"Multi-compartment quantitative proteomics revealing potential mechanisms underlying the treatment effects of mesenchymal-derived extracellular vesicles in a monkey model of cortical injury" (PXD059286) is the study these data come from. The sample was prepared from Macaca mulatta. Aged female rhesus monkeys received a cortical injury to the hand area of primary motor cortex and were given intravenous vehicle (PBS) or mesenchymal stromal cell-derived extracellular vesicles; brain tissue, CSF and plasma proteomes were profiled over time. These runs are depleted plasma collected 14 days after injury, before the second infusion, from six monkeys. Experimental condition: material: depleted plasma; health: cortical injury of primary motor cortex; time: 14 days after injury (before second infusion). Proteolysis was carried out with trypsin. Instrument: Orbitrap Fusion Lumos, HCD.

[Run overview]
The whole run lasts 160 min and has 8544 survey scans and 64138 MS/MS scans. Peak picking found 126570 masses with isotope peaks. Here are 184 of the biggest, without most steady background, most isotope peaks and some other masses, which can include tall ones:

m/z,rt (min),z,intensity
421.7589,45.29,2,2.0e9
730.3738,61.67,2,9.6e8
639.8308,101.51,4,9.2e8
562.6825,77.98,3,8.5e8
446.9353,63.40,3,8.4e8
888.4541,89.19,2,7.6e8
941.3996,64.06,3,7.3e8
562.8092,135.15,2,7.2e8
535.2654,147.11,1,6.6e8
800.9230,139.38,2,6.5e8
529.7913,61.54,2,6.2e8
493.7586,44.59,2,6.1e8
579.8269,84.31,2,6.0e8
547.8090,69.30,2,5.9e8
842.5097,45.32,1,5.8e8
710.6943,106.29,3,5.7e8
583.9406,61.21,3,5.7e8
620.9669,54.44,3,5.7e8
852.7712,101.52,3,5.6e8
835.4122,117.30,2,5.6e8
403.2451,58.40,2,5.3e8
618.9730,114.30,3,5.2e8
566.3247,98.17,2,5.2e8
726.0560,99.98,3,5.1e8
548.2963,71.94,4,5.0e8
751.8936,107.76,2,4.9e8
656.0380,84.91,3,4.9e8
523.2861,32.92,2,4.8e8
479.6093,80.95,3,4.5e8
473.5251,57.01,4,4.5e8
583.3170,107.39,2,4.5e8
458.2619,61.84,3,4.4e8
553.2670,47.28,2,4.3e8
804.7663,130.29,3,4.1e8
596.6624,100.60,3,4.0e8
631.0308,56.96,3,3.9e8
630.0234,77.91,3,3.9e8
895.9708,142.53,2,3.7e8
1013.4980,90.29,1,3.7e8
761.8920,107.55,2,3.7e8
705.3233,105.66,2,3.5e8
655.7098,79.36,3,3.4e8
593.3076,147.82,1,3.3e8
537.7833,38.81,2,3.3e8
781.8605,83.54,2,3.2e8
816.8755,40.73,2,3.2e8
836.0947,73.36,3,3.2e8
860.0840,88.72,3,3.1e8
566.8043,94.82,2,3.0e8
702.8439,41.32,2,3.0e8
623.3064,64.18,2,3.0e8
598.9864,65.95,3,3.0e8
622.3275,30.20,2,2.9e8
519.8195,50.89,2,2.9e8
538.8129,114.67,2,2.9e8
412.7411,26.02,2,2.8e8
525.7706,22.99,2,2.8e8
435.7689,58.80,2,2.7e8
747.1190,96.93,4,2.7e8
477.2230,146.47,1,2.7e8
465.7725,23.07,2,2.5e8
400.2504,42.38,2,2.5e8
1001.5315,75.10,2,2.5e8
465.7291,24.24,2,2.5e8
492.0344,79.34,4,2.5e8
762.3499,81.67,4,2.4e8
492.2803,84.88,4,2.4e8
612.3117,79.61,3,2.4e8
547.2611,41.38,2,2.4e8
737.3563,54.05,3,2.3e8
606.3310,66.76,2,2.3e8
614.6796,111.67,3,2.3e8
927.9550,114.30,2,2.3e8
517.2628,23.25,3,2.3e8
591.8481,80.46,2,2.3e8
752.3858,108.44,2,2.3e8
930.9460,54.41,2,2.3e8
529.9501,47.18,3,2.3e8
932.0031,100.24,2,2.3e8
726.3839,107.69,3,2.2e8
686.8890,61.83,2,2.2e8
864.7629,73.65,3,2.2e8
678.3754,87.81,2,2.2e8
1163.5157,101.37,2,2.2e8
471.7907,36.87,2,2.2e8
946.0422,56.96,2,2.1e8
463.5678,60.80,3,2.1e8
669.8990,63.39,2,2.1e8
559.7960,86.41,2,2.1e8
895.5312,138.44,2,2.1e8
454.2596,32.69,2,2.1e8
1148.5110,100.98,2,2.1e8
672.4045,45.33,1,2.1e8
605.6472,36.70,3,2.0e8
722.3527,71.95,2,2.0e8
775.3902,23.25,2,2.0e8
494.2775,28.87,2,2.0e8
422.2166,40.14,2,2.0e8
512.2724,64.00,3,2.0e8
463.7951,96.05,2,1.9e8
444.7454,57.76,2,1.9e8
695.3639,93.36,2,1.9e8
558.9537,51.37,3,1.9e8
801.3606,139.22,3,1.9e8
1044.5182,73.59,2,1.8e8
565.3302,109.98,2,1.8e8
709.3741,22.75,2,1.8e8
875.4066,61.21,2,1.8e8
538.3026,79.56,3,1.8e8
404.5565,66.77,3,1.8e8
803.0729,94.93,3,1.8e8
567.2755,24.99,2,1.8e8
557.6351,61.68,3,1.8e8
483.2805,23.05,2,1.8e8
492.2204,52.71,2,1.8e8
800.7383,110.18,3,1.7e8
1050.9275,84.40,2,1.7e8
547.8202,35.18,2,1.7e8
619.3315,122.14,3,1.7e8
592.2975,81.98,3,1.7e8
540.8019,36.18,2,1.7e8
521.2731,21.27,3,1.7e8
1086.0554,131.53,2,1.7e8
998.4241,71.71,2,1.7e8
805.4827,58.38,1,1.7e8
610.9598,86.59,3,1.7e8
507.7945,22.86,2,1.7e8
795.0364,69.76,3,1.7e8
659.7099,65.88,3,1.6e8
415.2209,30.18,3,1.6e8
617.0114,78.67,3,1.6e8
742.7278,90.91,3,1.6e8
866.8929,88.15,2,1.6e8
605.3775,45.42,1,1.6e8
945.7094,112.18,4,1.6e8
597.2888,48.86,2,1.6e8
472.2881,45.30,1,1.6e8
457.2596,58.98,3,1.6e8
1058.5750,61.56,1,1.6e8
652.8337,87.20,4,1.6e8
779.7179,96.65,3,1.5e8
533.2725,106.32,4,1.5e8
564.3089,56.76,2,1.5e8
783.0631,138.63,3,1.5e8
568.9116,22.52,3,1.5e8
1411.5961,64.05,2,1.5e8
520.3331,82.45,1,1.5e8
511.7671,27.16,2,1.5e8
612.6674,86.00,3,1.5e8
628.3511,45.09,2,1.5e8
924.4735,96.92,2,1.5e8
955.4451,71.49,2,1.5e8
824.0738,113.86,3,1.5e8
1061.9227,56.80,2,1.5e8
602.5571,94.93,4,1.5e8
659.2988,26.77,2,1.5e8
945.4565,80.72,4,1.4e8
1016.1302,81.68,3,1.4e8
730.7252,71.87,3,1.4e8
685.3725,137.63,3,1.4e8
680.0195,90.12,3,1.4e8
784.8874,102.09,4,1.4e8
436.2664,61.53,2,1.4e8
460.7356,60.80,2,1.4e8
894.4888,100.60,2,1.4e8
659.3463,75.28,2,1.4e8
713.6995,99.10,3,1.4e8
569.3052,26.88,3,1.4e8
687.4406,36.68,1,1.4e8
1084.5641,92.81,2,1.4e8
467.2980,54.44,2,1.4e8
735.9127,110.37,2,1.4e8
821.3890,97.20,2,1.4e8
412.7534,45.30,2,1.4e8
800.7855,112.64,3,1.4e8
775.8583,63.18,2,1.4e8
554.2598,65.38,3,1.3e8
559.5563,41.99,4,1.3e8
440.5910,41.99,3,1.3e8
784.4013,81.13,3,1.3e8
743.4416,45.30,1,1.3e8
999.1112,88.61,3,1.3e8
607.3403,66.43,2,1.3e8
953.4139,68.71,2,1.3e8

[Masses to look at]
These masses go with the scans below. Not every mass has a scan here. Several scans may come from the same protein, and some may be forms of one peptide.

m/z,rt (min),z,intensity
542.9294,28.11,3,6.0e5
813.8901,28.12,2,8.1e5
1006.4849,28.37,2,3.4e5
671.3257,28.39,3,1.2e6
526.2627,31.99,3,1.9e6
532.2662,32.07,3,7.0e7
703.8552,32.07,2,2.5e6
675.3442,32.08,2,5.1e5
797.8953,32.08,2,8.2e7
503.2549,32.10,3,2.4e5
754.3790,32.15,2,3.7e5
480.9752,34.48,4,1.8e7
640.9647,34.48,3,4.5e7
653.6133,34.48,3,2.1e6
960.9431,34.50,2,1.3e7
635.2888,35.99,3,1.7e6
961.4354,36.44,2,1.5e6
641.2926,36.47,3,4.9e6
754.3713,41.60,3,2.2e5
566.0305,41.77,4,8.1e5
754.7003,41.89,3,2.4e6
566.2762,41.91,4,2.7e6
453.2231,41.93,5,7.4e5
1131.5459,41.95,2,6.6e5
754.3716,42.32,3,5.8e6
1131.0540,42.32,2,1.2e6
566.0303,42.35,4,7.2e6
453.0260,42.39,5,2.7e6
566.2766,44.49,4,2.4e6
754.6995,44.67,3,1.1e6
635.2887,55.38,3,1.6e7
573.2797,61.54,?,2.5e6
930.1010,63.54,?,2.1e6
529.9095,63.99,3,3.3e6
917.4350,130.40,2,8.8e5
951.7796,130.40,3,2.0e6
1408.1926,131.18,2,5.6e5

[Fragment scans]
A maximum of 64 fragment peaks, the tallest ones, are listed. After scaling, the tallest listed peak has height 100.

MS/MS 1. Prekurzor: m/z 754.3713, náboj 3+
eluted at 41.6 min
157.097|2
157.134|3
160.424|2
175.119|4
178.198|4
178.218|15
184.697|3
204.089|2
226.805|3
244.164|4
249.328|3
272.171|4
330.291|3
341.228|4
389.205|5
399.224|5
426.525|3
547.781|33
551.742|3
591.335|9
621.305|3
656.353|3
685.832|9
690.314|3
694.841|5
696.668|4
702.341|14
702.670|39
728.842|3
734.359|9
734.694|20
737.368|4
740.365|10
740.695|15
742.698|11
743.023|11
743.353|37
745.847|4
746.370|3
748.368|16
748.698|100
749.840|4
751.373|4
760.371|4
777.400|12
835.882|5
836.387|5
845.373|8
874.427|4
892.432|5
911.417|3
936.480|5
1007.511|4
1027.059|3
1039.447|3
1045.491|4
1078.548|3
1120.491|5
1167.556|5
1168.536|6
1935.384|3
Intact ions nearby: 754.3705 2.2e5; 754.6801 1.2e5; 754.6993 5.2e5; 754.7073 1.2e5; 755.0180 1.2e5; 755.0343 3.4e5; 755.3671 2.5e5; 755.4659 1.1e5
Plausible peptides:
1) AIRC(+57.02)PRPQDFENGEYRPR | 90%
Protein: Complement C2 (C2, F6YJW2)
Ions assigned:
m/z 157.134: a2
m/z 175.119: y1
m/z 272.171: y2
m/z 341.228: b3
m/z 389.205: y6++
m/z 547.781: b9++
m/z 591.335: y4
m/z 621.305: b10++
m/z 685.832: b11++
m/z 745.847: y12-NH3++
m/z 748.368: p-H2O+++
m/z 748.698: p-NH3+++
m/z 760.371: y6-NH3
m/z 777.400: y6
m/z 835.882: b14++
m/z 836.387: b14++ M+1
m/z 874.427: y7-NH3
m/z 1167.556: y9

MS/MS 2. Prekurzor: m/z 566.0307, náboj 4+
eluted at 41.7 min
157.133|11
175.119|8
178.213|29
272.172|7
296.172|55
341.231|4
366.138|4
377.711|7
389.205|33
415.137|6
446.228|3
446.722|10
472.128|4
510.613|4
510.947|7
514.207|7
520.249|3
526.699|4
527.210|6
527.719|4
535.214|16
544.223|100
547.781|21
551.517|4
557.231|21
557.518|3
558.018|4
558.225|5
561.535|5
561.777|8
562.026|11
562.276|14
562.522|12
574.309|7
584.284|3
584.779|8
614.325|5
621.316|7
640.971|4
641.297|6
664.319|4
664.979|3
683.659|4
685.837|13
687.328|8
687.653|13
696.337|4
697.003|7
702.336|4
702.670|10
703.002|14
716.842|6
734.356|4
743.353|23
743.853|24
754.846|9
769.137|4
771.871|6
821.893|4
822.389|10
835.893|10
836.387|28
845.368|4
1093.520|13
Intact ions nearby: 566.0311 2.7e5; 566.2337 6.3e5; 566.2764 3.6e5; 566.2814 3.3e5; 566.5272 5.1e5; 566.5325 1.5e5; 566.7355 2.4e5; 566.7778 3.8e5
Same neutral mass as scan 1, in a different charge state and at about the same time. Recurring here: that scan's b3, b9++, b10++, b11++, b14++, y1, y2 and y6++.
Plausible peptides:
1) AIRC(+57.02)PRPQDFENGEYRPR | 99%
Protein: Complement C2 (C2, F6YJW2)
Ions assigned:
m/z 157.133: a2
m/z 175.119: y1
m/z 272.172: y2
m/z 296.172: y4++
m/z 341.231: b3
m/z 377.711: b6++
m/z 389.205: y6++
m/z 446.228: y7++
m/z 547.781: b9++
m/z 561.535: p-H2O++++
m/z 561.777: p-NH3++++
m/z 562.026: p-NH3++++ M+1
m/z 562.276: p-NH3++++ M+2
m/z 562.522: p-NH3++++ M+3
m/z 574.309: y4-NH3
m/z 584.284: y9++
m/z 621.316: b10++
m/z 640.971: y15+++
m/z 685.837: b11++
m/z 696.337: b17+++
m/z 734.356: b12-NH3++
m/z 835.893: b14++

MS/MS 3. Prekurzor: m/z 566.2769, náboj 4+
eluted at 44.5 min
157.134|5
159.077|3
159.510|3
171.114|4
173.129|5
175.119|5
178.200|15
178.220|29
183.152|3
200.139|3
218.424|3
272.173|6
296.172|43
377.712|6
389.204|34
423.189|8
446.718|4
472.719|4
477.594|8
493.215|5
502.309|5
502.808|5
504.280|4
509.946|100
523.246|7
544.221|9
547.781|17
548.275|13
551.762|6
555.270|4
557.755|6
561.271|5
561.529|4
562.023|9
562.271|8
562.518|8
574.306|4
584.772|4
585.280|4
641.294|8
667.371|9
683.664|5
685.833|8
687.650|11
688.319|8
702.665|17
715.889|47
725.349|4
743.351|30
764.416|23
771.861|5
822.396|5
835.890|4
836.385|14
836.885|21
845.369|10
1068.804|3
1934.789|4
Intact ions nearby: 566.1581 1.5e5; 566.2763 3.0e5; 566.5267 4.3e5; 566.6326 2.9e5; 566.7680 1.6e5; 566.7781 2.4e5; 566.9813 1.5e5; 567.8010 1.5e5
Compared with scan 2, this peptide measures about 0.98 Da heavier. Shared peaks include that scan's b6++, b9++, b11++, y1, y2, y4++ and y6++. Moved by the same mass, divided by the ion's charge: that scan's b14++ to 836.385, y7++ to 446.718, y9++ to 584.772, y15+++ to 641.294.
Plausible peptides:
1) AIRC(+57.02)PRPQDFEN(+0.98)GEYRPR | 99%
Protein: Complement C2 (C2, F6YJW2)
Ions assigned:
m/z 157.134: a2
m/z 175.119: y1
m/z 272.173: y2
m/z 296.172: y4++
m/z 377.712: b6++
m/z 389.204: y6++
m/z 446.718: y7++
m/z 547.781: b9++
m/z 562.023: p-NH3++++
m/z 562.271: p-NH3++++ M+1
m/z 562.518: p-NH3++++ M+2
m/z 574.306: y4-NH3
m/z 584.772: y9++
m/z 641.294: y15+++
m/z 685.833: b11++
m/z 743.351: b12++
m/z 771.861: b13++
m/z 836.385: b14++
m/z 836.885: b14++ M+1

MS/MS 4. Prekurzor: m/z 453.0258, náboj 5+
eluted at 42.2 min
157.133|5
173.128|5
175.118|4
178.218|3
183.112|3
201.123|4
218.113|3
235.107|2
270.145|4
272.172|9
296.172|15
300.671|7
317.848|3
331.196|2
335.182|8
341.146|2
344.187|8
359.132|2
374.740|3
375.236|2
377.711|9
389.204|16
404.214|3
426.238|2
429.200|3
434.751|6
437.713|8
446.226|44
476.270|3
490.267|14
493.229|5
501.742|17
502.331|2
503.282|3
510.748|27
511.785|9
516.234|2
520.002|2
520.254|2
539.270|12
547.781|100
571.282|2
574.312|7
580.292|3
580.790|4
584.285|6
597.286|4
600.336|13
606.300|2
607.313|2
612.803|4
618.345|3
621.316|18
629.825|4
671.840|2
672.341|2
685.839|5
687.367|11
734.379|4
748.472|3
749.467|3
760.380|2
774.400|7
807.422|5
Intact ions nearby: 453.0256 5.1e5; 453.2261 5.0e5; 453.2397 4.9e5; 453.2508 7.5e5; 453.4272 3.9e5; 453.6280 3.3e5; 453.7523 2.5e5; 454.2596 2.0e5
Same neutral mass as scan 1, at another charge. Shared peaks include scan 1's b9++, b10++, b11++, y1, y2 and y6++.
Plausible peptides:
1) AIRC(+57.02)PRPQDFENGEYRPR | 99%
Protein: Complement C2 (C2, F6YJW2)
Ions assigned:
m/z 157.133: a2
m/z 175.118: y1
m/z 272.172: y2
m/z 296.172: y4++
m/z 341.146: int. PQD
m/z 377.711: b6++
m/z 389.204: y6++
m/z 426.238: b7++
m/z 437.713: y7-NH3++
m/z 446.226: y7++
m/z 490.267: b8++
m/z 501.742: y8-H2O++
m/z 510.748: y8++
m/z 539.270: b9-NH3++
m/z 547.781: b9++
m/z 574.312: y4-NH3
m/z 584.285: y9++
m/z 612.803: b10-NH3++
m/z 621.316: b10++
m/z 685.839: b11++
m/z 760.380: y6-NH3

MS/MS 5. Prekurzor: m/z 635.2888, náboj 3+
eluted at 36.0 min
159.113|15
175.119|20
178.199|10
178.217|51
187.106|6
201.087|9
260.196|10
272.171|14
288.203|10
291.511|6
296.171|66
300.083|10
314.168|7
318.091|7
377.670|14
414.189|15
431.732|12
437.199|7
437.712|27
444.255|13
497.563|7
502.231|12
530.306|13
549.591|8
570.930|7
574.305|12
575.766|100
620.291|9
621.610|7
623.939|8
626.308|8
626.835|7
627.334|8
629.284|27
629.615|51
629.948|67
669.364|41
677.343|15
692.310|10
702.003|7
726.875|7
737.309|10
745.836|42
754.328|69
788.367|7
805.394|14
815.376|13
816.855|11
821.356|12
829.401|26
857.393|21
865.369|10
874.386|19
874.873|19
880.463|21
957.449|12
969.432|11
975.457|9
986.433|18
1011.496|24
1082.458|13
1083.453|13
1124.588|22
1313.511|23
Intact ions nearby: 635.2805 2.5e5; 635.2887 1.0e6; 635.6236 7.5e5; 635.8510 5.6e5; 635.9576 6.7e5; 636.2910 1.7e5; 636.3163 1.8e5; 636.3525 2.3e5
Compared with scan 4, the neutral mass is about 357.25 Da lighter. Recurring here: scan 4's y1, y2 and y4++.
Plausible peptides:
1) C(+57.02)PRPQDFEN(-17.03)GEYRPR | 70%
Protein: Complement C2 (C2, F6YJW2), if the peptide is right
Ions assigned:
m/z 175.119: y1
m/z 272.171: y2
m/z 296.171: y4++
m/z 377.670: b6++
m/z 414.189: b3
m/z 437.712: y7++
m/z 497.563: y12+++
m/z 502.231: y8++
m/z 549.591: y13+++
m/z 574.305: y4-NH3
m/z 575.766: y9++
m/z 629.284: p-H2O+++
m/z 629.615: p-NH3+++
m/z 629.948: p-NH3+++ M+1
m/z 737.309: b6-NH3
m/z 745.836: y12++
m/z 754.328: b6
m/z 815.376: y13-NH3++
m/z 816.855: b13++
m/z 857.393: y7-NH3
m/z 865.369: b14++
m/z 986.433: y8-NH3
m/z 1313.511: b11

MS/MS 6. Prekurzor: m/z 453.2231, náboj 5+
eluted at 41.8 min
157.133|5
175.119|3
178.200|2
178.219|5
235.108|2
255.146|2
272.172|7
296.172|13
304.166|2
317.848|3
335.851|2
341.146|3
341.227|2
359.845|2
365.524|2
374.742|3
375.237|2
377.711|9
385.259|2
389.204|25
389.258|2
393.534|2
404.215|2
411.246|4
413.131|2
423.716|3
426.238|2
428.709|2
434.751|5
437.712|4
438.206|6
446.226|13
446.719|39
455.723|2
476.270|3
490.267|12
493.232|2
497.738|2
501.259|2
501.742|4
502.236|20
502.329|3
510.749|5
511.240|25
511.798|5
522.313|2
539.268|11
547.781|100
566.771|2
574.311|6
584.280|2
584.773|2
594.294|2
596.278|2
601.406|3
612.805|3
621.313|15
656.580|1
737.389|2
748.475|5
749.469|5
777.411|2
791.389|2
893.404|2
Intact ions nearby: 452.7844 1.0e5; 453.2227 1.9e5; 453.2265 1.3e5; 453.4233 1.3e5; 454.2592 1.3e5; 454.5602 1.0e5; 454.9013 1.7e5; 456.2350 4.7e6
Same neutral mass as scan 3, in a different charge state, but 3 min earlier. The peaks in common include scan 3's b6++, b9++, y1, y2, y4++, y6++, y7++ and y9++.
Plausible peptides:
1) AIRC(+57.02)PRPQDFEN(+0.98)GEYRPR | 98%
Protein: Complement C2 (C2, F6YJW2)
Ions assigned:
m/z 157.133: a2
m/z 175.119: y1
m/z 255.146: y2-NH3
m/z 272.172: y2
m/z 296.172: y4++
m/z 341.146: int. PQD
m/z 341.227: b3
m/z 365.524: b9+++
m/z 377.711: b6++
m/z 389.204: y6++
m/z 411.246: y3-NH3
m/z 426.238: b7++
m/z 437.712: y7-H2O++
m/z 438.206: y7-NH3++
m/z 446.719: y7++
m/z 490.267: b8++
m/z 501.259: b4
m/z 502.236: y8-H2O++
m/z 511.240: y8++
m/z 539.268: b9-NH3++
m/z 547.781: b9++
m/z 574.311: y4-NH3
m/z 584.773: y9++
m/z 612.805: b10-NH3++
m/z 621.313: b10++
m/z 737.389: b6-NH3

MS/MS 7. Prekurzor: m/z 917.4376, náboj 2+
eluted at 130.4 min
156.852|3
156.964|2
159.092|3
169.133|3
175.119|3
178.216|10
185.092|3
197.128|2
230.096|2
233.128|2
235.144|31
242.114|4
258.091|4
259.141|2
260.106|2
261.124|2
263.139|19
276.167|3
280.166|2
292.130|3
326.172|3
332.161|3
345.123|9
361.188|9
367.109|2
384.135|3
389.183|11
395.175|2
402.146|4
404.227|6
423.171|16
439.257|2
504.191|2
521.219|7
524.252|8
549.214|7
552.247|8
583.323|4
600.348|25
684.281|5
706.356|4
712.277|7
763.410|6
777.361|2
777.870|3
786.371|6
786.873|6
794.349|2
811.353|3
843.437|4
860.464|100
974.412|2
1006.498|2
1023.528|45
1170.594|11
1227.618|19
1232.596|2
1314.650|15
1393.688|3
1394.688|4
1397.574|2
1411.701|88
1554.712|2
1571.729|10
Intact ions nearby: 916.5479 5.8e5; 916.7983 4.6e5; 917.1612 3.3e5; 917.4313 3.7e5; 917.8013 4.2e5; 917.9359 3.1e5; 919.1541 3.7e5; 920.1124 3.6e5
Plausible peptides:
1) YVC(+57.02)PSGFYPYPVQTR | 99%
Protein: Complement C2 (C2, F6YJW2)
Ions assigned:
m/z 169.133: int. PV-CO
m/z 175.119: y1
m/z 185.092: int. PS
m/z 197.128: int. PV
m/z 230.096: int. C(+57.02)P-CO
m/z 233.128: int. YP-CO
m/z 235.144: a2
m/z 242.114: int. PSG
m/z 258.091: int. C(+57.02)P
m/z 259.141: y2-NH3
m/z 260.106: int. VC(+57.02)
m/z 261.124: int. YP
m/z 263.139: b2
m/z 276.167: y2
m/z 292.130: int. SGF
m/z 345.123: int. C(+57.02)PS
m/z 389.183: int. PSGF
m/z 395.175: a3
m/z 402.146: int. C(+57.02)PSG
m/z 404.227: y3
m/z 423.171: b3
m/z 552.247: int. PSGFY
m/z 583.323: y5-NH3
m/z 600.348: y5
m/z 706.356: y12++
m/z 763.410: y6
m/z 777.361: y13-H2O++
m/z 786.371: y13++
m/z 786.873: y13++ M+1
m/z 811.353: b7
m/z 843.437: y7-NH3
m/z 860.464: y7
m/z 974.412: b8
m/z 1006.498: y8-NH3
m/z 1023.528: y8
m/z 1170.594: y9
m/z 1227.618: y10
m/z 1314.650: y11
m/z 1393.688: y12-H2O
m/z 1394.688: y12-NH3
m/z 1411.701: y12
m/z 1554.712: y13-NH3
m/z 1571.729: y13

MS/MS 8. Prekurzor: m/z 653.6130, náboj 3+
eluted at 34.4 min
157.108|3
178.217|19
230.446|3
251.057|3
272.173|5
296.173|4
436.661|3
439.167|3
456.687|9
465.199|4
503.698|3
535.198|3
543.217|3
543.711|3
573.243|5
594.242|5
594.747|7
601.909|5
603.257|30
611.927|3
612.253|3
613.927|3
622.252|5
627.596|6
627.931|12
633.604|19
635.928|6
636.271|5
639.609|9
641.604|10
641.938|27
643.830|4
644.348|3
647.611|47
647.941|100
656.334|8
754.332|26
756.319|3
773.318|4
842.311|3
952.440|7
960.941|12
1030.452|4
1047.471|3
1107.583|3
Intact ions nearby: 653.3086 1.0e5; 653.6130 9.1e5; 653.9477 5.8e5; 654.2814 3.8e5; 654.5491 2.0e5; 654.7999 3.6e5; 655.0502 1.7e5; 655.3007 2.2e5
Plausible peptides:
1) C(+57.02)PRPQDFENGEYRPR, carrying a calcium ion in place of two protons (+37.947 Da) at an undetermined site | 40%
Protein: Complement C2 (C2, F6YJW2), if the peptide is right
Ions assigned:
m/z 157.108: y1-H2O
m/z 272.173: y2
m/z 296.173: y4++
m/z 456.687: y7-NH3++
m/z 465.199: y7++
m/z 594.747: y9-NH3++
m/z 603.257: y9++
m/z 647.611: p-H2O+++
m/z 647.941: p-NH3+++
m/z 754.332: b6
m/z 773.318: y12++
m/z 1030.452: b8

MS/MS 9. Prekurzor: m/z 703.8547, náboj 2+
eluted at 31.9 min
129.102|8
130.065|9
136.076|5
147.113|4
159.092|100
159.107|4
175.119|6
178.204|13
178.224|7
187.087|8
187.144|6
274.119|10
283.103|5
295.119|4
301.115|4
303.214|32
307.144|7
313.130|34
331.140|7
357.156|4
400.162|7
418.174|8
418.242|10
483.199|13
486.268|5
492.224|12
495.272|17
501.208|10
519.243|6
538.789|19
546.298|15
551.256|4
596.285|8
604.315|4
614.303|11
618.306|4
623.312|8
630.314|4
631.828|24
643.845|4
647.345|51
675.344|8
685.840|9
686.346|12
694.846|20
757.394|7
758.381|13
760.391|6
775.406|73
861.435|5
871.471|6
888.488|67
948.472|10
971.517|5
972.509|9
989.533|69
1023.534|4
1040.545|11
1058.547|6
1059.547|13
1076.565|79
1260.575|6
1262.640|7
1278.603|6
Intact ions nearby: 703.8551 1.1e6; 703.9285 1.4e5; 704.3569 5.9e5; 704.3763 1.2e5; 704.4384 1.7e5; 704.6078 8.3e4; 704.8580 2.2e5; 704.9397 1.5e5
Plausible peptides:
1) GSWSTLQTQDRK | 99%
Protein: Complement C2 (C2, F6YJW2)
Ions assigned:
m/z 129.102: y1-H2O
m/z 147.113: y1
m/z 159.092: imm. W
m/z 274.119: int. SW
m/z 303.214: y2
m/z 313.130: b3-H2O
m/z 331.140: b3
m/z 400.162: b4-H2O
m/z 418.174: b4
m/z 418.242: y3
m/z 486.268: y8-H2O++
m/z 495.272: y8++
m/z 501.208: b5-H2O
m/z 538.789: y9++
m/z 546.298: y4
m/z 623.312: y10-NH3++
m/z 630.314: y5-NH3
m/z 631.828: y10++
m/z 647.345: y5
m/z 675.344: y11++
m/z 694.846: p-H2O++
m/z 757.394: y6-H2O
m/z 758.381: y6-NH3
m/z 775.406: y6
m/z 871.471: y7-NH3
m/z 888.488: y7
m/z 971.517: y8-H2O
m/z 972.509: y8-NH3
m/z 989.533: y8
m/z 1058.547: y9-H2O
m/z 1059.547: y9-NH3
m/z 1076.565: y9
m/z 1262.640: y10

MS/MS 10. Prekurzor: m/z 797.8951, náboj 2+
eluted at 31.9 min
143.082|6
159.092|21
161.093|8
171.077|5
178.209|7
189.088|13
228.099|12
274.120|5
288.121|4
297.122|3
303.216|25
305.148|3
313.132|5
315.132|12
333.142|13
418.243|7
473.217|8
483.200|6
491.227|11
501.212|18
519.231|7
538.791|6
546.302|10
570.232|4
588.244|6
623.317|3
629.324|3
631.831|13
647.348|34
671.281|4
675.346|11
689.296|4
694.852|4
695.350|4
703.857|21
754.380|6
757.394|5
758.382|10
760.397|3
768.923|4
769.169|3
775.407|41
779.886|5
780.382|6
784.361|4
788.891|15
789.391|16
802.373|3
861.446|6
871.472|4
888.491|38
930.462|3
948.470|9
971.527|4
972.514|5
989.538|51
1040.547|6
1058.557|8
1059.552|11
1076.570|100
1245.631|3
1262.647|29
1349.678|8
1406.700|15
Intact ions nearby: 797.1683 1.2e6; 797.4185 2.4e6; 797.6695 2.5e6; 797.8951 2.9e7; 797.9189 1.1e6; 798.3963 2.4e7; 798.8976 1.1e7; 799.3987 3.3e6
Against scan 9, the neutral mass is about 188.08 Da heavier. The two peak together, so the shorter may have broken off the longer in the ion source. Recurring here: that scan's y6, y7, y8, y9, y9++, y10, y10++ and y11++.
Plausible peptides:
1) STGSWSTLQTQDRK | 99%
Protein: Complement C2 (C2, F6YJW2)
Ions assigned:
m/z 159.092: imm. W
m/z 161.093: a2
m/z 171.077: b2-H2O
m/z 189.088: b2
m/z 228.099: b3-H2O
m/z 274.120: int. SW
m/z 303.216: y2
m/z 305.148: a4
m/z 315.132: b4-H2O
m/z 333.142: b4
m/z 418.243: y3
m/z 501.212: b5-H2O
m/z 538.791: y9++
m/z 546.302: y4
m/z 588.244: b6-H2O
m/z 623.317: y10-NH3++
m/z 631.831: y10++
m/z 647.348: y5
m/z 675.346: y11++
m/z 689.296: b7-H2O
m/z 694.852: y12-H2O++
m/z 695.350: y12-NH3++
m/z 703.857: y12++
m/z 754.380: y13++
m/z 757.394: y6-H2O
m/z 758.382: y6-NH3
m/z 775.407: y6
m/z 788.891: p-H2O++
m/z 789.391: p-NH3++
m/z 802.373: b8-H2O
m/z 871.472: y7-NH3
m/z 888.491: y7
m/z 971.527: y8-H2O
m/z 972.514: y8-NH3
m/z 989.538: y8
m/z 1058.557: y9-H2O
m/z 1059.552: y9-NH3
m/z 1076.570: y9
m/z 1245.631: y10-NH3
m/z 1262.647: y10
m/z 1349.678: y11
m/z 1406.700: y12

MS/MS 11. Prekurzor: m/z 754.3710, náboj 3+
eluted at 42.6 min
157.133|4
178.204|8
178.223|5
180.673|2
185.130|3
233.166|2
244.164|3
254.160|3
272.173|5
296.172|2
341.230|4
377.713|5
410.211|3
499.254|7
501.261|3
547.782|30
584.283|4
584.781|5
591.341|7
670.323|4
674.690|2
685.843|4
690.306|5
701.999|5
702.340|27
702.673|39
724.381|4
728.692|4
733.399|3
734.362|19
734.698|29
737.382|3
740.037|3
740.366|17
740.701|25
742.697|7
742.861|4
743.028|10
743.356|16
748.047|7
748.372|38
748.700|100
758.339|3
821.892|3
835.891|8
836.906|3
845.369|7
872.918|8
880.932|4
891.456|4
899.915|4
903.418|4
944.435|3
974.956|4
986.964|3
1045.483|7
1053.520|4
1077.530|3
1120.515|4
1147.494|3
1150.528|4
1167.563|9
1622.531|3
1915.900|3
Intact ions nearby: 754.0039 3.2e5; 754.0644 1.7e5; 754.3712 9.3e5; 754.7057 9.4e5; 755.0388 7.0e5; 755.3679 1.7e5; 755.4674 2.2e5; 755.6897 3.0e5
Same precursor as scan 1. Shared peaks include scan 1's b3, b9++, b11++, b14++, y2, y4 and y9.
Plausible peptides:
1) AIRC(+57.02)PRPQDFENGEYRPR | 99%
Protein: Complement C2 (C2, F6YJW2)
Ions assigned:
m/z 157.133: a2
m/z 185.130: b2
m/z 254.160: y2-H2O
m/z 272.173: y2
m/z 296.172: y4++
m/z 341.230: b3
m/z 377.713: b6++
m/z 501.261: b4
m/z 547.782: b9++
m/z 584.283: y9++
m/z 584.781: y9++ M+1
m/z 591.341: y4
m/z 685.843: b11++
m/z 737.382: b6-NH3
m/z 742.861: b12++
m/z 748.372: p-H2O+++
m/z 748.700: p-NH3+++
m/z 835.891: b14++
m/z 880.932: y14++
m/z 891.456: y7
m/z 986.964: b16-NH3++
m/z 1077.530: b9-NH3
m/z 1150.528: y9-NH3
m/z 1167.563: y9

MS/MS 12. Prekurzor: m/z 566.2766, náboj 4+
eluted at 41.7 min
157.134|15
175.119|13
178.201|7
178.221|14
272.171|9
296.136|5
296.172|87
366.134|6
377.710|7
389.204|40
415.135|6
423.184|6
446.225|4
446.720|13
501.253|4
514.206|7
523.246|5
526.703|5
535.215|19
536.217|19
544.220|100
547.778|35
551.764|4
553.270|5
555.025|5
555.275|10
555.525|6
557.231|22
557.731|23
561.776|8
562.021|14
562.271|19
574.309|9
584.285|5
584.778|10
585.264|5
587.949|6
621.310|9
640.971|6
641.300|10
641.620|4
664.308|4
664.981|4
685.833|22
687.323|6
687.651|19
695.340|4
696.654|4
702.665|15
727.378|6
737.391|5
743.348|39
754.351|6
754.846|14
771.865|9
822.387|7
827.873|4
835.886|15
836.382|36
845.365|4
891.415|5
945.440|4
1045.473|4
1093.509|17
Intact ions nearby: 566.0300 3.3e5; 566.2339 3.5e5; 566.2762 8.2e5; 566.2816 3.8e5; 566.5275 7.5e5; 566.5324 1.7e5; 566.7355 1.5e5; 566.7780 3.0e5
Same precursor as scan 3, but 3 min earlier. Shared peaks include scan 3's b14++, y1, y2, y4++, y6++, y7++, y9++ and y15+++.
Plausible peptides:
1) AIRC(+57.02)PRPQDFEN(+0.98)GEYRPR | 99%
Protein: Complement C2 (C2, F6YJW2)
Ions assigned:
m/z 157.134: a2
m/z 175.119: y1
m/z 272.171: y2
m/z 296.172: y4++
m/z 377.710: b6++
m/z 389.204: y6++
m/z 446.720: y7++
m/z 501.253: b4
m/z 547.778: b9++
m/z 561.776: p-H2O++++
m/z 562.021: p-NH3++++
m/z 562.271: p-NH3++++ M+1
m/z 574.309: y4-NH3
m/z 584.778: y9++
m/z 587.949: y14+++
m/z 621.310: b10++
m/z 641.300: y15+++
m/z 664.308: b16+++
m/z 685.833: b11++
m/z 696.654: b17+++
m/z 737.391: b6-NH3
m/z 743.348: b12++
m/z 754.846: y12++
m/z 771.865: b13++
m/z 827.873: b14-NH3++
m/z 836.382: b14++

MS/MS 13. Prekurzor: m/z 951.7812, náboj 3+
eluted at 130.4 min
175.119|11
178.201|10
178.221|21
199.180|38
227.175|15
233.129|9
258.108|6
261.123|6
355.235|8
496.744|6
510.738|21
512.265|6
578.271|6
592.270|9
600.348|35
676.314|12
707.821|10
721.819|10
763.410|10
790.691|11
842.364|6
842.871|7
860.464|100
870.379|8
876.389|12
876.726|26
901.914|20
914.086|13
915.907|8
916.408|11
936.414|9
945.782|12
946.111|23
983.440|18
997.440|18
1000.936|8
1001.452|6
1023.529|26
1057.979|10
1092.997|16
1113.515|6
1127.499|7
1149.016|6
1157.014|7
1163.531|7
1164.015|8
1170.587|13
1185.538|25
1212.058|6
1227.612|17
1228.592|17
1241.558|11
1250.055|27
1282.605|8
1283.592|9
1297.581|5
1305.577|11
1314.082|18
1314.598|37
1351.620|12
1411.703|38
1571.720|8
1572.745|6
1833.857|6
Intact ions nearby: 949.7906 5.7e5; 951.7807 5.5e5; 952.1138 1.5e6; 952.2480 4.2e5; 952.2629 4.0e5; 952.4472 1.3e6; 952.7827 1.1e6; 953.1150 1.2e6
Relative to scan 7, the neutral mass is about 1019.46 Da heavier. The two peak together, so the shorter may have broken off the longer in the ion source. Recurring here: scan 7's y5, y6, y7, y8, y9, y10, y12 and y13. Moved by the same mass: that scan's b2 to 1282.605 (b11 here).
Plausible peptides:
1) LLQEGQALEYVC(+57.02)PSGFYPYPVQTR, carrying a potassium ion in place of a proton (+37.956 Da) at an undetermined site | 90%
Protein: Complement C2 (C2, F6YJW2)
Ions assigned:
m/z 175.119: y1
m/z 199.180: a2
m/z 227.175: b2
m/z 233.129: int. YP-CO
m/z 258.108: int. QE
m/z 261.123: int. YP
m/z 355.235: b3
m/z 512.265: y8++
m/z 600.348: y5
m/z 763.410: y6
m/z 860.464: y7
m/z 876.389: y22+++
m/z 876.726: y22+++ M+1
m/z 914.086: y23+++
m/z 945.782: p-H2O+++
m/z 946.111: p-NH3+++
m/z 1000.936: y16++
m/z 1023.529: y8
m/z 1092.997: y18++
m/z 1157.014: y19++
m/z 1170.587: y9
m/z 1185.538: y20++
m/z 1227.612: y10
m/z 1241.558: y21-NH3++
m/z 1250.055: y21++
m/z 1282.605: b11
m/z 1305.577: y22-NH3++
m/z 1314.082: y22++
m/z 1411.703: y12
m/z 1571.720: y13
m/z 1833.857: y15

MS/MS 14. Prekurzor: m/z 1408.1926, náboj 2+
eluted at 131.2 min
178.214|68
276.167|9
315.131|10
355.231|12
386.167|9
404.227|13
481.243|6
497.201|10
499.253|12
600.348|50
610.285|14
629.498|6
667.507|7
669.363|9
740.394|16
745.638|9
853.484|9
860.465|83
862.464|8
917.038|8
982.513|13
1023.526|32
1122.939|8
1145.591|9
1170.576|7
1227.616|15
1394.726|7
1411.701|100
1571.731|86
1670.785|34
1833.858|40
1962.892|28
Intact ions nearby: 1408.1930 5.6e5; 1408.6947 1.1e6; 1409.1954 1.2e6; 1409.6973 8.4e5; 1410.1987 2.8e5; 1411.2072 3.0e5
Relative to scan 13, the neutral mass is about 37.95 Da lighter. Recurring here: that scan's y5, y7, y8, y9, y10, y12, y13 and y15.
Plausible peptides:
1) LLQEGQALEYVC(+57.02)PSGFYPYPVQTR | 99%
Protein: Complement C2 (C2, F6YJW2)
Ions assigned:
m/z 276.167: y2
m/z 315.131: int. QEG
m/z 355.231: b3
m/z 386.167: int. EGQA
m/z 404.227: y3
m/z 600.348: y5
m/z 669.363: b6
m/z 740.394: b7
m/z 853.484: b8
m/z 860.465: y7
m/z 982.513: b9
m/z 1023.526: y8
m/z 1145.591: b10
m/z 1170.576: y9
m/z 1227.616: y10
m/z 1411.701: y12
m/z 1571.731: y13
m/z 1670.785: y14
m/z 1833.858: y15
m/z 1962.892: y16

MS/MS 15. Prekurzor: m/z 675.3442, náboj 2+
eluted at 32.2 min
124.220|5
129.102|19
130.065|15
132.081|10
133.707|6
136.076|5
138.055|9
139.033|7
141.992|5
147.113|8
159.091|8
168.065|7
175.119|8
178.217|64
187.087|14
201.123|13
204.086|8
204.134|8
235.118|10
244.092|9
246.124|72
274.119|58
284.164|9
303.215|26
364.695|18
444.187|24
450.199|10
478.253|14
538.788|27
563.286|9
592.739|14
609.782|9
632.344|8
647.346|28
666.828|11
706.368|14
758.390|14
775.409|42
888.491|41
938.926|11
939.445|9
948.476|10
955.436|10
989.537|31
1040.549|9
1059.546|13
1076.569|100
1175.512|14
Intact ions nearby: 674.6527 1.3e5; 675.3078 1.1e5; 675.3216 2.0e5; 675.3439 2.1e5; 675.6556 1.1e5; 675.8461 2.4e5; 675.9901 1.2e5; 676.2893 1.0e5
Against scan 9, this peptide measures about 57.02 Da lighter. The two peak together, so the shorter may have broken off the longer in the ion source. Recurring here: that scan's y1, y2, y5, y6, y7, y8, y9 and y9++. Moved by the same mass: that scan's b3 to 274.119 (b2 here).
Plausible peptides:
1) SWSTLQTQDRK | 99%
Protein: Complement C2 (C2, F6YJW2)
Ions assigned:
m/z 129.102: y1-H2O
m/z 147.113: y1
m/z 159.091: imm. W
m/z 244.092: int. QD
m/z 246.124: a2
m/z 274.119: b2
m/z 303.215: y2
m/z 444.187: b4-H2O
m/z 538.788: y9++
m/z 647.346: y5
m/z 666.828: p-NH3++
m/z 775.409: y6
m/z 888.491: y7
m/z 989.537: y8
m/z 1059.546: y9-NH3
m/z 1076.569: y9

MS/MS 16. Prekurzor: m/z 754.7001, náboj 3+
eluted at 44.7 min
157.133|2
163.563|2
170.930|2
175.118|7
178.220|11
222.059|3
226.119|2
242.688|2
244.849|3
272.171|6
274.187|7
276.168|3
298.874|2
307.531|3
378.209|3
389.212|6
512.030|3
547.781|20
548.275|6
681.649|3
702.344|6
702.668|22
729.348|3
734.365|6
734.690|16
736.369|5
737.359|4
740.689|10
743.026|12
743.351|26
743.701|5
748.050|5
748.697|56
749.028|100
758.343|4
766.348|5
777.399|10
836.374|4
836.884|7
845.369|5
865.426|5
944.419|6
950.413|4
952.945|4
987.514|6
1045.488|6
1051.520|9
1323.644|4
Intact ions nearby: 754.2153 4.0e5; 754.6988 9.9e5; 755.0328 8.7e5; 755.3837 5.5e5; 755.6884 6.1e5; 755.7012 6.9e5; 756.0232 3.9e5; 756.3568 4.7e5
Plausible peptides:
1) AIRC(+57.02)PRPQDFEN(+0.98)GEYRPR | 25%
Protein: Complement C2 (C2, F6YJW2), if the peptide is right
Ions assigned:
m/z 157.133: a2
m/z 175.118: y1
m/z 226.119: int. PQ
m/z 272.171: y2
m/z 389.212: y6++
m/z 547.781: b9++
m/z 743.351: b12++
m/z 748.697: p-H2O+++
m/z 749.028: p-NH3+++
m/z 777.399: y6
m/z 836.374: b14++
m/z 836.884: b14++ M+1

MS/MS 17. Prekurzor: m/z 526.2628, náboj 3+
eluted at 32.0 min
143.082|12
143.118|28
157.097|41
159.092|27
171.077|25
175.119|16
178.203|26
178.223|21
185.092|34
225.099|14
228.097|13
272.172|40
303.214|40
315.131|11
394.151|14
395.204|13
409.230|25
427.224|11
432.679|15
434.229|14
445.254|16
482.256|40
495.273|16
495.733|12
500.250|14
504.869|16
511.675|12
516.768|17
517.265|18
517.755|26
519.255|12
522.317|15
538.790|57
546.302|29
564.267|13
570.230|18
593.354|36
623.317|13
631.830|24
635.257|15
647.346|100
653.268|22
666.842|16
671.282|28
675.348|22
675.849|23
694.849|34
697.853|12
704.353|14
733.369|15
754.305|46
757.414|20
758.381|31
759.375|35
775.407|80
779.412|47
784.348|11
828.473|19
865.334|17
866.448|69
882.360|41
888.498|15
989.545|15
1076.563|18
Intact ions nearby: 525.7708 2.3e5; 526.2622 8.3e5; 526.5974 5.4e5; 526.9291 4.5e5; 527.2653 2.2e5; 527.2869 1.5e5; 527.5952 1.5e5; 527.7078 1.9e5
Plausible peptides:
1) STGS(-18.01)WSTLQTQDRK | 30%
2) S(-18.01)TGSWSTLQTQDRK | 30%
3) ST(-18.01)GSWSTLQTQDRK | 25%
Protein: Complement C2 (C2, F6YJW2)
Ions assigned for the leading candidate:
m/z 159.092: imm. W
m/z 171.077: b2-H2O
m/z 228.097: b3-H2O
m/z 303.214: y2
m/z 315.131: b4
m/z 495.273: y8++
m/z 538.790: y9++
m/z 546.302: y4
m/z 570.230: b6-H2O
m/z 623.317: y10-NH3++
m/z 631.830: y10++
m/z 647.346: y5
m/z 671.282: b7-H2O
m/z 694.849: y12++
m/z 758.381: y6-NH3
m/z 775.407: y6
m/z 888.498: y7
m/z 989.545: y8
m/z 1076.563: y9

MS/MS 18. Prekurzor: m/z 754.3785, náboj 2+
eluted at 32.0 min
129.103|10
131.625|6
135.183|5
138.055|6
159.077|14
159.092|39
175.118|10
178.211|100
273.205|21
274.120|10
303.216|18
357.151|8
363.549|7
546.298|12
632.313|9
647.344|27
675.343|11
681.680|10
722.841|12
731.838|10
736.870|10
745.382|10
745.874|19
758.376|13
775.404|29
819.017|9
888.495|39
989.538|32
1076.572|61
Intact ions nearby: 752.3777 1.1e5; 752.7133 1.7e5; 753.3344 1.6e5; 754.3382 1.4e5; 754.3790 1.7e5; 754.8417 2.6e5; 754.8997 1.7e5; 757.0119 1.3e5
Against scan 10, the neutral mass is about 87.03 Da lighter. The peaks in common include scan 10's y2, y4, y5, y6, y7, y8, y9 and y11++.
Plausible peptides:
1) TGSWSTLQTQDRK | 99%
Protein: Complement C2 (C2, F6YJW2)
Ions assigned:
m/z 129.103: y1-H2O
m/z 159.077: b2
m/z 159.092: imm. W
m/z 274.120: int. SW
m/z 303.216: y2
m/z 546.298: y4
m/z 647.344: y5
m/z 675.343: y11++
m/z 745.382: p-H2O++
m/z 745.874: p-NH3++
m/z 758.376: y6-NH3
m/z 775.404: y6
m/z 888.495: y7
m/z 989.538: y8
m/z 1076.572: y9

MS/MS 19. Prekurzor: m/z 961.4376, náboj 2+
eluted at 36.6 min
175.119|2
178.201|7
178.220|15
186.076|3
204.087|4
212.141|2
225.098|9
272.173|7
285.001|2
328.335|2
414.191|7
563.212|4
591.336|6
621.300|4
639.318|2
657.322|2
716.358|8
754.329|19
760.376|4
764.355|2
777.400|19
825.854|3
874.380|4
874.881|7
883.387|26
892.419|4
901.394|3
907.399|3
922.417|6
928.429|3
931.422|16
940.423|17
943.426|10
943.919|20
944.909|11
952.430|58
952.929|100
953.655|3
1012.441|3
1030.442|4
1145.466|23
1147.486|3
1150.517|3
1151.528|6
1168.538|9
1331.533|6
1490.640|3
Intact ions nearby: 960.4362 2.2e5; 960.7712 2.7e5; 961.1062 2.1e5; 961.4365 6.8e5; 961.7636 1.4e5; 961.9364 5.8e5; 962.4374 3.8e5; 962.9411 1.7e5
Compared with scan 1, the neutral mass is about 339.23 Da lighter. Shared peaks include scan 1's y1, y2, y4 and y6.
Plausible peptides:
1) C(+57.02)PRPQDFEN(+0.98)GEYRPR | 99%
Protein: Complement C2 (C2, F6YJW2)
Ions assigned:
m/z 175.119: y1
m/z 272.173: y2
m/z 414.191: b3
m/z 591.336: y4
m/z 754.329: b6
m/z 760.376: y6-NH3
m/z 777.400: y6
m/z 825.854: b13++
m/z 874.380: b14++
m/z 874.881: b14++ M+1
m/z 883.387: b7-H2O
m/z 892.419: y7
m/z 901.394: b7
m/z 952.430: p-H2O++
m/z 952.929: p-NH3++
m/z 1012.441: b8-H2O
m/z 1030.442: b8
m/z 1145.466: b9
m/z 1168.538: y9
m/z 1331.533: b11

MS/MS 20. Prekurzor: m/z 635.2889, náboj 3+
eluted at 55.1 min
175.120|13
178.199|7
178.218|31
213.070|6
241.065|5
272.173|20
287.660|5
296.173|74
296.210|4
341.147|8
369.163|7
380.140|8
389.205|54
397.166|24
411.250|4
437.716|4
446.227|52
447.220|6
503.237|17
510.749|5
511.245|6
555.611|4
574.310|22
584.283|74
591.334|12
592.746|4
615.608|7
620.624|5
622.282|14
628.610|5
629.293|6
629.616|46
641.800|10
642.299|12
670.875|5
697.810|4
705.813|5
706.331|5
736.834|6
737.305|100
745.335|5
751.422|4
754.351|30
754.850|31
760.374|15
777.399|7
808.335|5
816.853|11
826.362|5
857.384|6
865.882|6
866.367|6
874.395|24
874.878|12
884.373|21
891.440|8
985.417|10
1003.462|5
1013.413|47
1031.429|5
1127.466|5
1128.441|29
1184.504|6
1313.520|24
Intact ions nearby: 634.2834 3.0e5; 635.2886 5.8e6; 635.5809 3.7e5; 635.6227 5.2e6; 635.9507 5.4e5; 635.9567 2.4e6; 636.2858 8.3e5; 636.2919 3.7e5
Relative to scan 19, this peptide measures about 18.02 Da lighter. Recurring here: that scan's y1, y2, y4 and y6. Moved by the same mass, divided by the ion's charge: scan 19's b9 to 1127.466, b11 to 1313.520, b13++ to 816.853.
Plausible peptides:
1) C(+39.99)PRPQDFENGEYRPR | 75%
Protein: Complement C2 (C2, F6YJW2), if the peptide is right
Ions assigned:
m/z 175.120: y1
m/z 213.070: a2
m/z 241.065: b2
m/z 272.173: y2
m/z 287.660: y4-NH3++
m/z 296.173: y4++
m/z 341.147: int. PQD
m/z 369.163: b6++
m/z 380.140: b3-NH3
m/z 389.205: y6++
m/z 397.166: b3
m/z 411.250: y3-NH3
m/z 437.716: y7-NH3++
m/z 446.227: y7++
m/z 503.237: y12+++
m/z 510.749: y8++
m/z 574.310: y4-NH3
m/z 584.283: y9++
m/z 591.334: y4
m/z 592.746: b10++
m/z 622.282: b5
m/z 629.293: p-H2O+++
m/z 629.616: p-NH3+++
m/z 641.800: y10++
m/z 642.299: y10++ M+1
m/z 705.813: y11++
m/z 737.305: b6
m/z 745.335: y12-H2O++
m/z 754.351: y12++
m/z 754.850: y12++ M+1
m/z 760.374: y6-NH3
m/z 777.399: y6
m/z 808.335: b13-NH3++
m/z 816.853: b13++
m/z 866.367: b7-H2O
m/z 884.373: b7
m/z 891.440: y7
m/z 985.417: a8
m/z 1003.462: y8-NH3
m/z 1013.413: b8
m/z 1127.466: b9
m/z 1313.520: b11

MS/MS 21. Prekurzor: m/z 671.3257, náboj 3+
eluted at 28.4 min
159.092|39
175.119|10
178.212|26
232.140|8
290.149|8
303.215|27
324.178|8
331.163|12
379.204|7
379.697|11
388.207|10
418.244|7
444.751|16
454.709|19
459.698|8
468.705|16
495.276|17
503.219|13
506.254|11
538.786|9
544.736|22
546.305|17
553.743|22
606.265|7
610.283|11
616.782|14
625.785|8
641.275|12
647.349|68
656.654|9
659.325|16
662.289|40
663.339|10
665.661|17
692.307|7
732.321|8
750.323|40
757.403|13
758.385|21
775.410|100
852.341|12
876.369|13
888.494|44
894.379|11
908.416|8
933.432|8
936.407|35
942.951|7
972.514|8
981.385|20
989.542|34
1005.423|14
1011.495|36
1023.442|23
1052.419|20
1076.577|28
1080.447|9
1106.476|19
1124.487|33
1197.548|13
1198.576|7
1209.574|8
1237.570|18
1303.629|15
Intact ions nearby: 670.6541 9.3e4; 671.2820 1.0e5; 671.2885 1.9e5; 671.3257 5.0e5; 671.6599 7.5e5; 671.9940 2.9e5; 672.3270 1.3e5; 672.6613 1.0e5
Compared with scan 10, the neutral mass is about 417.18 Da heavier. Shared peaks include scan 10's y3, y4, y5, y6, y7, y8, y9 and y9++. Shifted by that mass: that scan's b2 to 606.265 (b5 here), b4 to 750.323 (b7 here).
Plausible peptides:
1) TC(+57.02)RSTGSWSTLQTQDRK | 99%
Protein: Complement C2 (C2, F6YJW2)
Ions assigned:
m/z 159.092: imm. W
m/z 303.215: y2
m/z 324.178: y5++
m/z 379.204: y6-H2O++
m/z 379.697: y6-NH3++
m/z 388.207: y6++
m/z 418.244: y3
m/z 444.751: y7++
m/z 459.698: b8-H2O++
m/z 468.705: b8++
m/z 495.276: y8++
m/z 503.219: b9-H2O++
m/z 538.786: y9++
m/z 546.305: y4
m/z 553.743: b10-H2O++
m/z 606.265: b5
m/z 610.283: b11-H2O++
m/z 647.349: y5
m/z 665.661: p-NH3+++
m/z 732.321: b7-H2O
m/z 750.323: b7
m/z 757.403: y6-H2O
m/z 758.385: y6-NH3
m/z 775.410: y6
m/z 888.494: y7
m/z 933.432: b16++
m/z 936.407: b8
m/z 972.514: y8-NH3
m/z 989.542: y8
m/z 1005.423: b9-H2O
m/z 1023.442: b9
m/z 1076.577: y9
m/z 1106.476: b10-H2O
m/z 1124.487: b10
m/z 1209.574: a11
m/z 1237.570: b11
Apparently also in the isolation window: AAFAEC(+57.02)C(+57.02)QAADK (2+, m/z 671.28): b3 290.149, y6 692.307, y7 852.341, y8 981.385, y9 1052.419

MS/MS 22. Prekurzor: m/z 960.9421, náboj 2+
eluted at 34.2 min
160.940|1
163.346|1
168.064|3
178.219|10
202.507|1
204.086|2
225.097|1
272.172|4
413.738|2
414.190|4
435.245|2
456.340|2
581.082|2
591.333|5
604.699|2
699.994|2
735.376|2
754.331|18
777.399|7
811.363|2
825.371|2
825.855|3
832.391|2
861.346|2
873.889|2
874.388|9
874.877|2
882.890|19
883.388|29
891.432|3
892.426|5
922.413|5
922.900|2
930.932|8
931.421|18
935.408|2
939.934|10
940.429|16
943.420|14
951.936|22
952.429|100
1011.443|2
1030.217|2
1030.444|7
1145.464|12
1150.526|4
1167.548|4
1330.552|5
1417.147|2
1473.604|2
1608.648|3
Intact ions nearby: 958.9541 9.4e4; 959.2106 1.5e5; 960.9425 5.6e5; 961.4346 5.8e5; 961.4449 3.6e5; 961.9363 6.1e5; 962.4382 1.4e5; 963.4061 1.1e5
Compared with scan 19, the neutral mass is about 0.99 Da lighter. The peaks in common include scan 19's b3, b6, b8, y2, y4 and y6. Moved by the same mass, divided by the ion's charge: scan 19's b11 to 1330.552, b13++ to 825.371, b14++ to 873.889, y7 to 891.432, y9 to 1167.548.
Plausible peptides:
1) C(+57.02)PRPQDFENGEYRPR | 99%
Protein: Complement C2 (C2, F6YJW2)
Ions assigned:
m/z 272.172: y2
m/z 414.190: b3
m/z 591.333: y4
m/z 754.331: b6
m/z 777.399: y6
m/z 825.371: b13++
m/z 832.391: y13++
m/z 873.889: b14++
m/z 883.388: b7-H2O
m/z 891.432: y7
m/z 951.936: p-H2O++
m/z 952.429: p-NH3++
m/z 1030.444: b8
m/z 1150.526: y9-NH3
m/z 1167.548: y9
m/z 1330.552: b11

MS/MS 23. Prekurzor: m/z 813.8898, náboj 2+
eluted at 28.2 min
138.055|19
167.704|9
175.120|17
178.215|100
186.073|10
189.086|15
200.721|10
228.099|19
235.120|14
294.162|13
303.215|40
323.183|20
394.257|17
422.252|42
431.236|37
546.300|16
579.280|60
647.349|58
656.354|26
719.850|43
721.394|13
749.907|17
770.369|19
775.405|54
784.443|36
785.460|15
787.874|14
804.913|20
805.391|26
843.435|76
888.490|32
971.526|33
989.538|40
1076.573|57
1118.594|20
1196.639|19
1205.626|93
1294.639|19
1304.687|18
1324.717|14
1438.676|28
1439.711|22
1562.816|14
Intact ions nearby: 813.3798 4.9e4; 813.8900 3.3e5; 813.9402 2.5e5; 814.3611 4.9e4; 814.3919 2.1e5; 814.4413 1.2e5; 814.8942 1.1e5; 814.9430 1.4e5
Against scan 10, the neutral mass is about 31.99 Da heavier. Shared peaks include scan 10's b2, y2, y4, y5, y6, y7, y8 and y9. Moved by the same mass, divided by the ion's charge: that scan's y10 to 1294.639, y12 to 1438.676, y12++ to 719.850, y13++ to 770.369.
Plausible peptides:
1) STGSW(+31.99)STLQTQDRK | 90%
Protein: Complement C2 (C2, F6YJW2)
Ions assigned:
m/z 189.086: b2
m/z 228.099: b3-H2O
m/z 303.215: y2
m/z 546.300: y4
m/z 647.349: y5
m/z 719.850: y12++
m/z 770.369: y13++
m/z 775.405: y6
m/z 888.490: y7
m/z 971.526: y8-H2O
m/z 989.538: y8
m/z 1076.573: y9
m/z 1294.639: y10
m/z 1438.676: y12

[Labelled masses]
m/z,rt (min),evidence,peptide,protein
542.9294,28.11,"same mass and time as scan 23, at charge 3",STGSW(+31.99)STLQTQDRK,Complement C2 (F6YJW2)
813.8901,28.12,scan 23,STGSW(+31.99)STLQTQDRK,Complement C2 (F6YJW2)
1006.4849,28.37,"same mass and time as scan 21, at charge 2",TC(+57.02)RSTGSWSTLQTQDRK,Complement C2 (F6YJW2)
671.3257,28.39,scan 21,TC(+57.02)RSTGSWSTLQTQDRK,Complement C2 (F6YJW2)
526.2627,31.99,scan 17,STGS(-18.01)WSTLQTQDRK (site uncertain),Complement C2 (F6YJW2)
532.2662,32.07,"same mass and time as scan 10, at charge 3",STGSWSTLQTQDRK,Complement C2 (F6YJW2)
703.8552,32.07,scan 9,GSWSTLQTQDRK,Complement C2 (F6YJW2)
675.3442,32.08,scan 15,SWSTLQTQDRK,Complement C2 (F6YJW2)
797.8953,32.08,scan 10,STGSWSTLQTQDRK,Complement C2 (F6YJW2)
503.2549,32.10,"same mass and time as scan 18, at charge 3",TGSWSTLQTQDRK,Complement C2 (F6YJW2)
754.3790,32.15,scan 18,TGSWSTLQTQDRK,Complement C2 (F6YJW2)
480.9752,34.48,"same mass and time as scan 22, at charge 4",C(+57.02)PRPQDFENGEYRPR,Complement C2 (F6YJW2)
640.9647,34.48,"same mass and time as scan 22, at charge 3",C(+57.02)PRPQDFENGEYRPR,Complement C2 (F6YJW2)
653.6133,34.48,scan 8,"C(+57.02)PRPQDFENGEYRPR and a calcium ion in place of two protons (+37.947 Da), position not fixed by the fragments (only a guess)","Complement C2 (F6YJW2), if the peptide is right"
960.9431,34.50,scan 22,C(+57.02)PRPQDFENGEYRPR,Complement C2 (F6YJW2)
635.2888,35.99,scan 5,C(+57.02)PRPQDFEN(-17.03)GEYRPR (uncertain),"Complement C2 (F6YJW2), if the peptide is right"
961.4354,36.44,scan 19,C(+57.02)PRPQDFEN(+0.98)GEYRPR,Complement C2 (F6YJW2)
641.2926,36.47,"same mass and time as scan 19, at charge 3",C(+57.02)PRPQDFEN(+0.98)GEYRPR,Complement C2 (F6YJW2)
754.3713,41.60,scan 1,AIRC(+57.02)PRPQDFENGEYRPR,Complement C2 (F6YJW2)
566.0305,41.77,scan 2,AIRC(+57.02)PRPQDFENGEYRPR,Complement C2 (F6YJW2)
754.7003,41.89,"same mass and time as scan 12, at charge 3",AIRC(+57.02)PRPQDFEN(+0.98)GEYRPR,Complement C2 (F6YJW2)
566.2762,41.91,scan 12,AIRC(+57.02)PRPQDFEN(+0.98)GEYRPR,Complement C2 (F6YJW2)
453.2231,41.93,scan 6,AIRC(+57.02)PRPQDFEN(+0.98)GEYRPR,Complement C2 (F6YJW2)
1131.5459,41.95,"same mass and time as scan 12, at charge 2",AIRC(+57.02)PRPQDFEN(+0.98)GEYRPR,Complement C2 (F6YJW2)
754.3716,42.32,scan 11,AIRC(+57.02)PRPQDFENGEYRPR,Complement C2 (F6YJW2)
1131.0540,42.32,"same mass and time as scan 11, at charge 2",AIRC(+57.02)PRPQDFENGEYRPR,Complement C2 (F6YJW2)
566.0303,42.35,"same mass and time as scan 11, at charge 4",AIRC(+57.02)PRPQDFENGEYRPR,Complement C2 (F6YJW2)
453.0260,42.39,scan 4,AIRC(+57.02)PRPQDFENGEYRPR,Complement C2 (F6YJW2)
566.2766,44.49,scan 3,AIRC(+57.02)PRPQDFEN(+0.98)GEYRPR,Complement C2 (F6YJW2)
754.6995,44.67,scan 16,AIRC(+57.02)PRPQDFEN(+0.98)GEYRPR (only a guess),"Complement C2 (F6YJW2), if the peptide is right"
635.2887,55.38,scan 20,C(+39.99)PRPQDFENGEYRPR (uncertain),"Complement C2 (F6YJW2), if the peptide is right"
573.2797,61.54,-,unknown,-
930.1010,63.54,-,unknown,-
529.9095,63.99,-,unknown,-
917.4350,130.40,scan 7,YVC(+57.02)PSGFYPYPVQTR,Complement C2 (F6YJW2)
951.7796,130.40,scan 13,"LLQEGQALEYVC(+57.02)PSGFYPYPVQTR plus a potassium ion in place of a proton (+37.956 Da), site not determined",Complement C2 (F6YJW2)
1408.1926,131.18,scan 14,LLQEGQALEYVC(+57.02)PSGFYPYPVQTR,Complement C2 (F6YJW2)

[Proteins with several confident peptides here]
- Scans 1, 2, 3, 4, 6, 7, 9, 10, 11, 12, 13, 14, 15, 17, 18, 19, 21, 22 and 23: 9 peptides of Complement C2 (C2, F6YJW2). These scans cover residues 553-593 and 602-619 of its 1265 residues. Scans 5, 8, 16 and 20 may belong here too.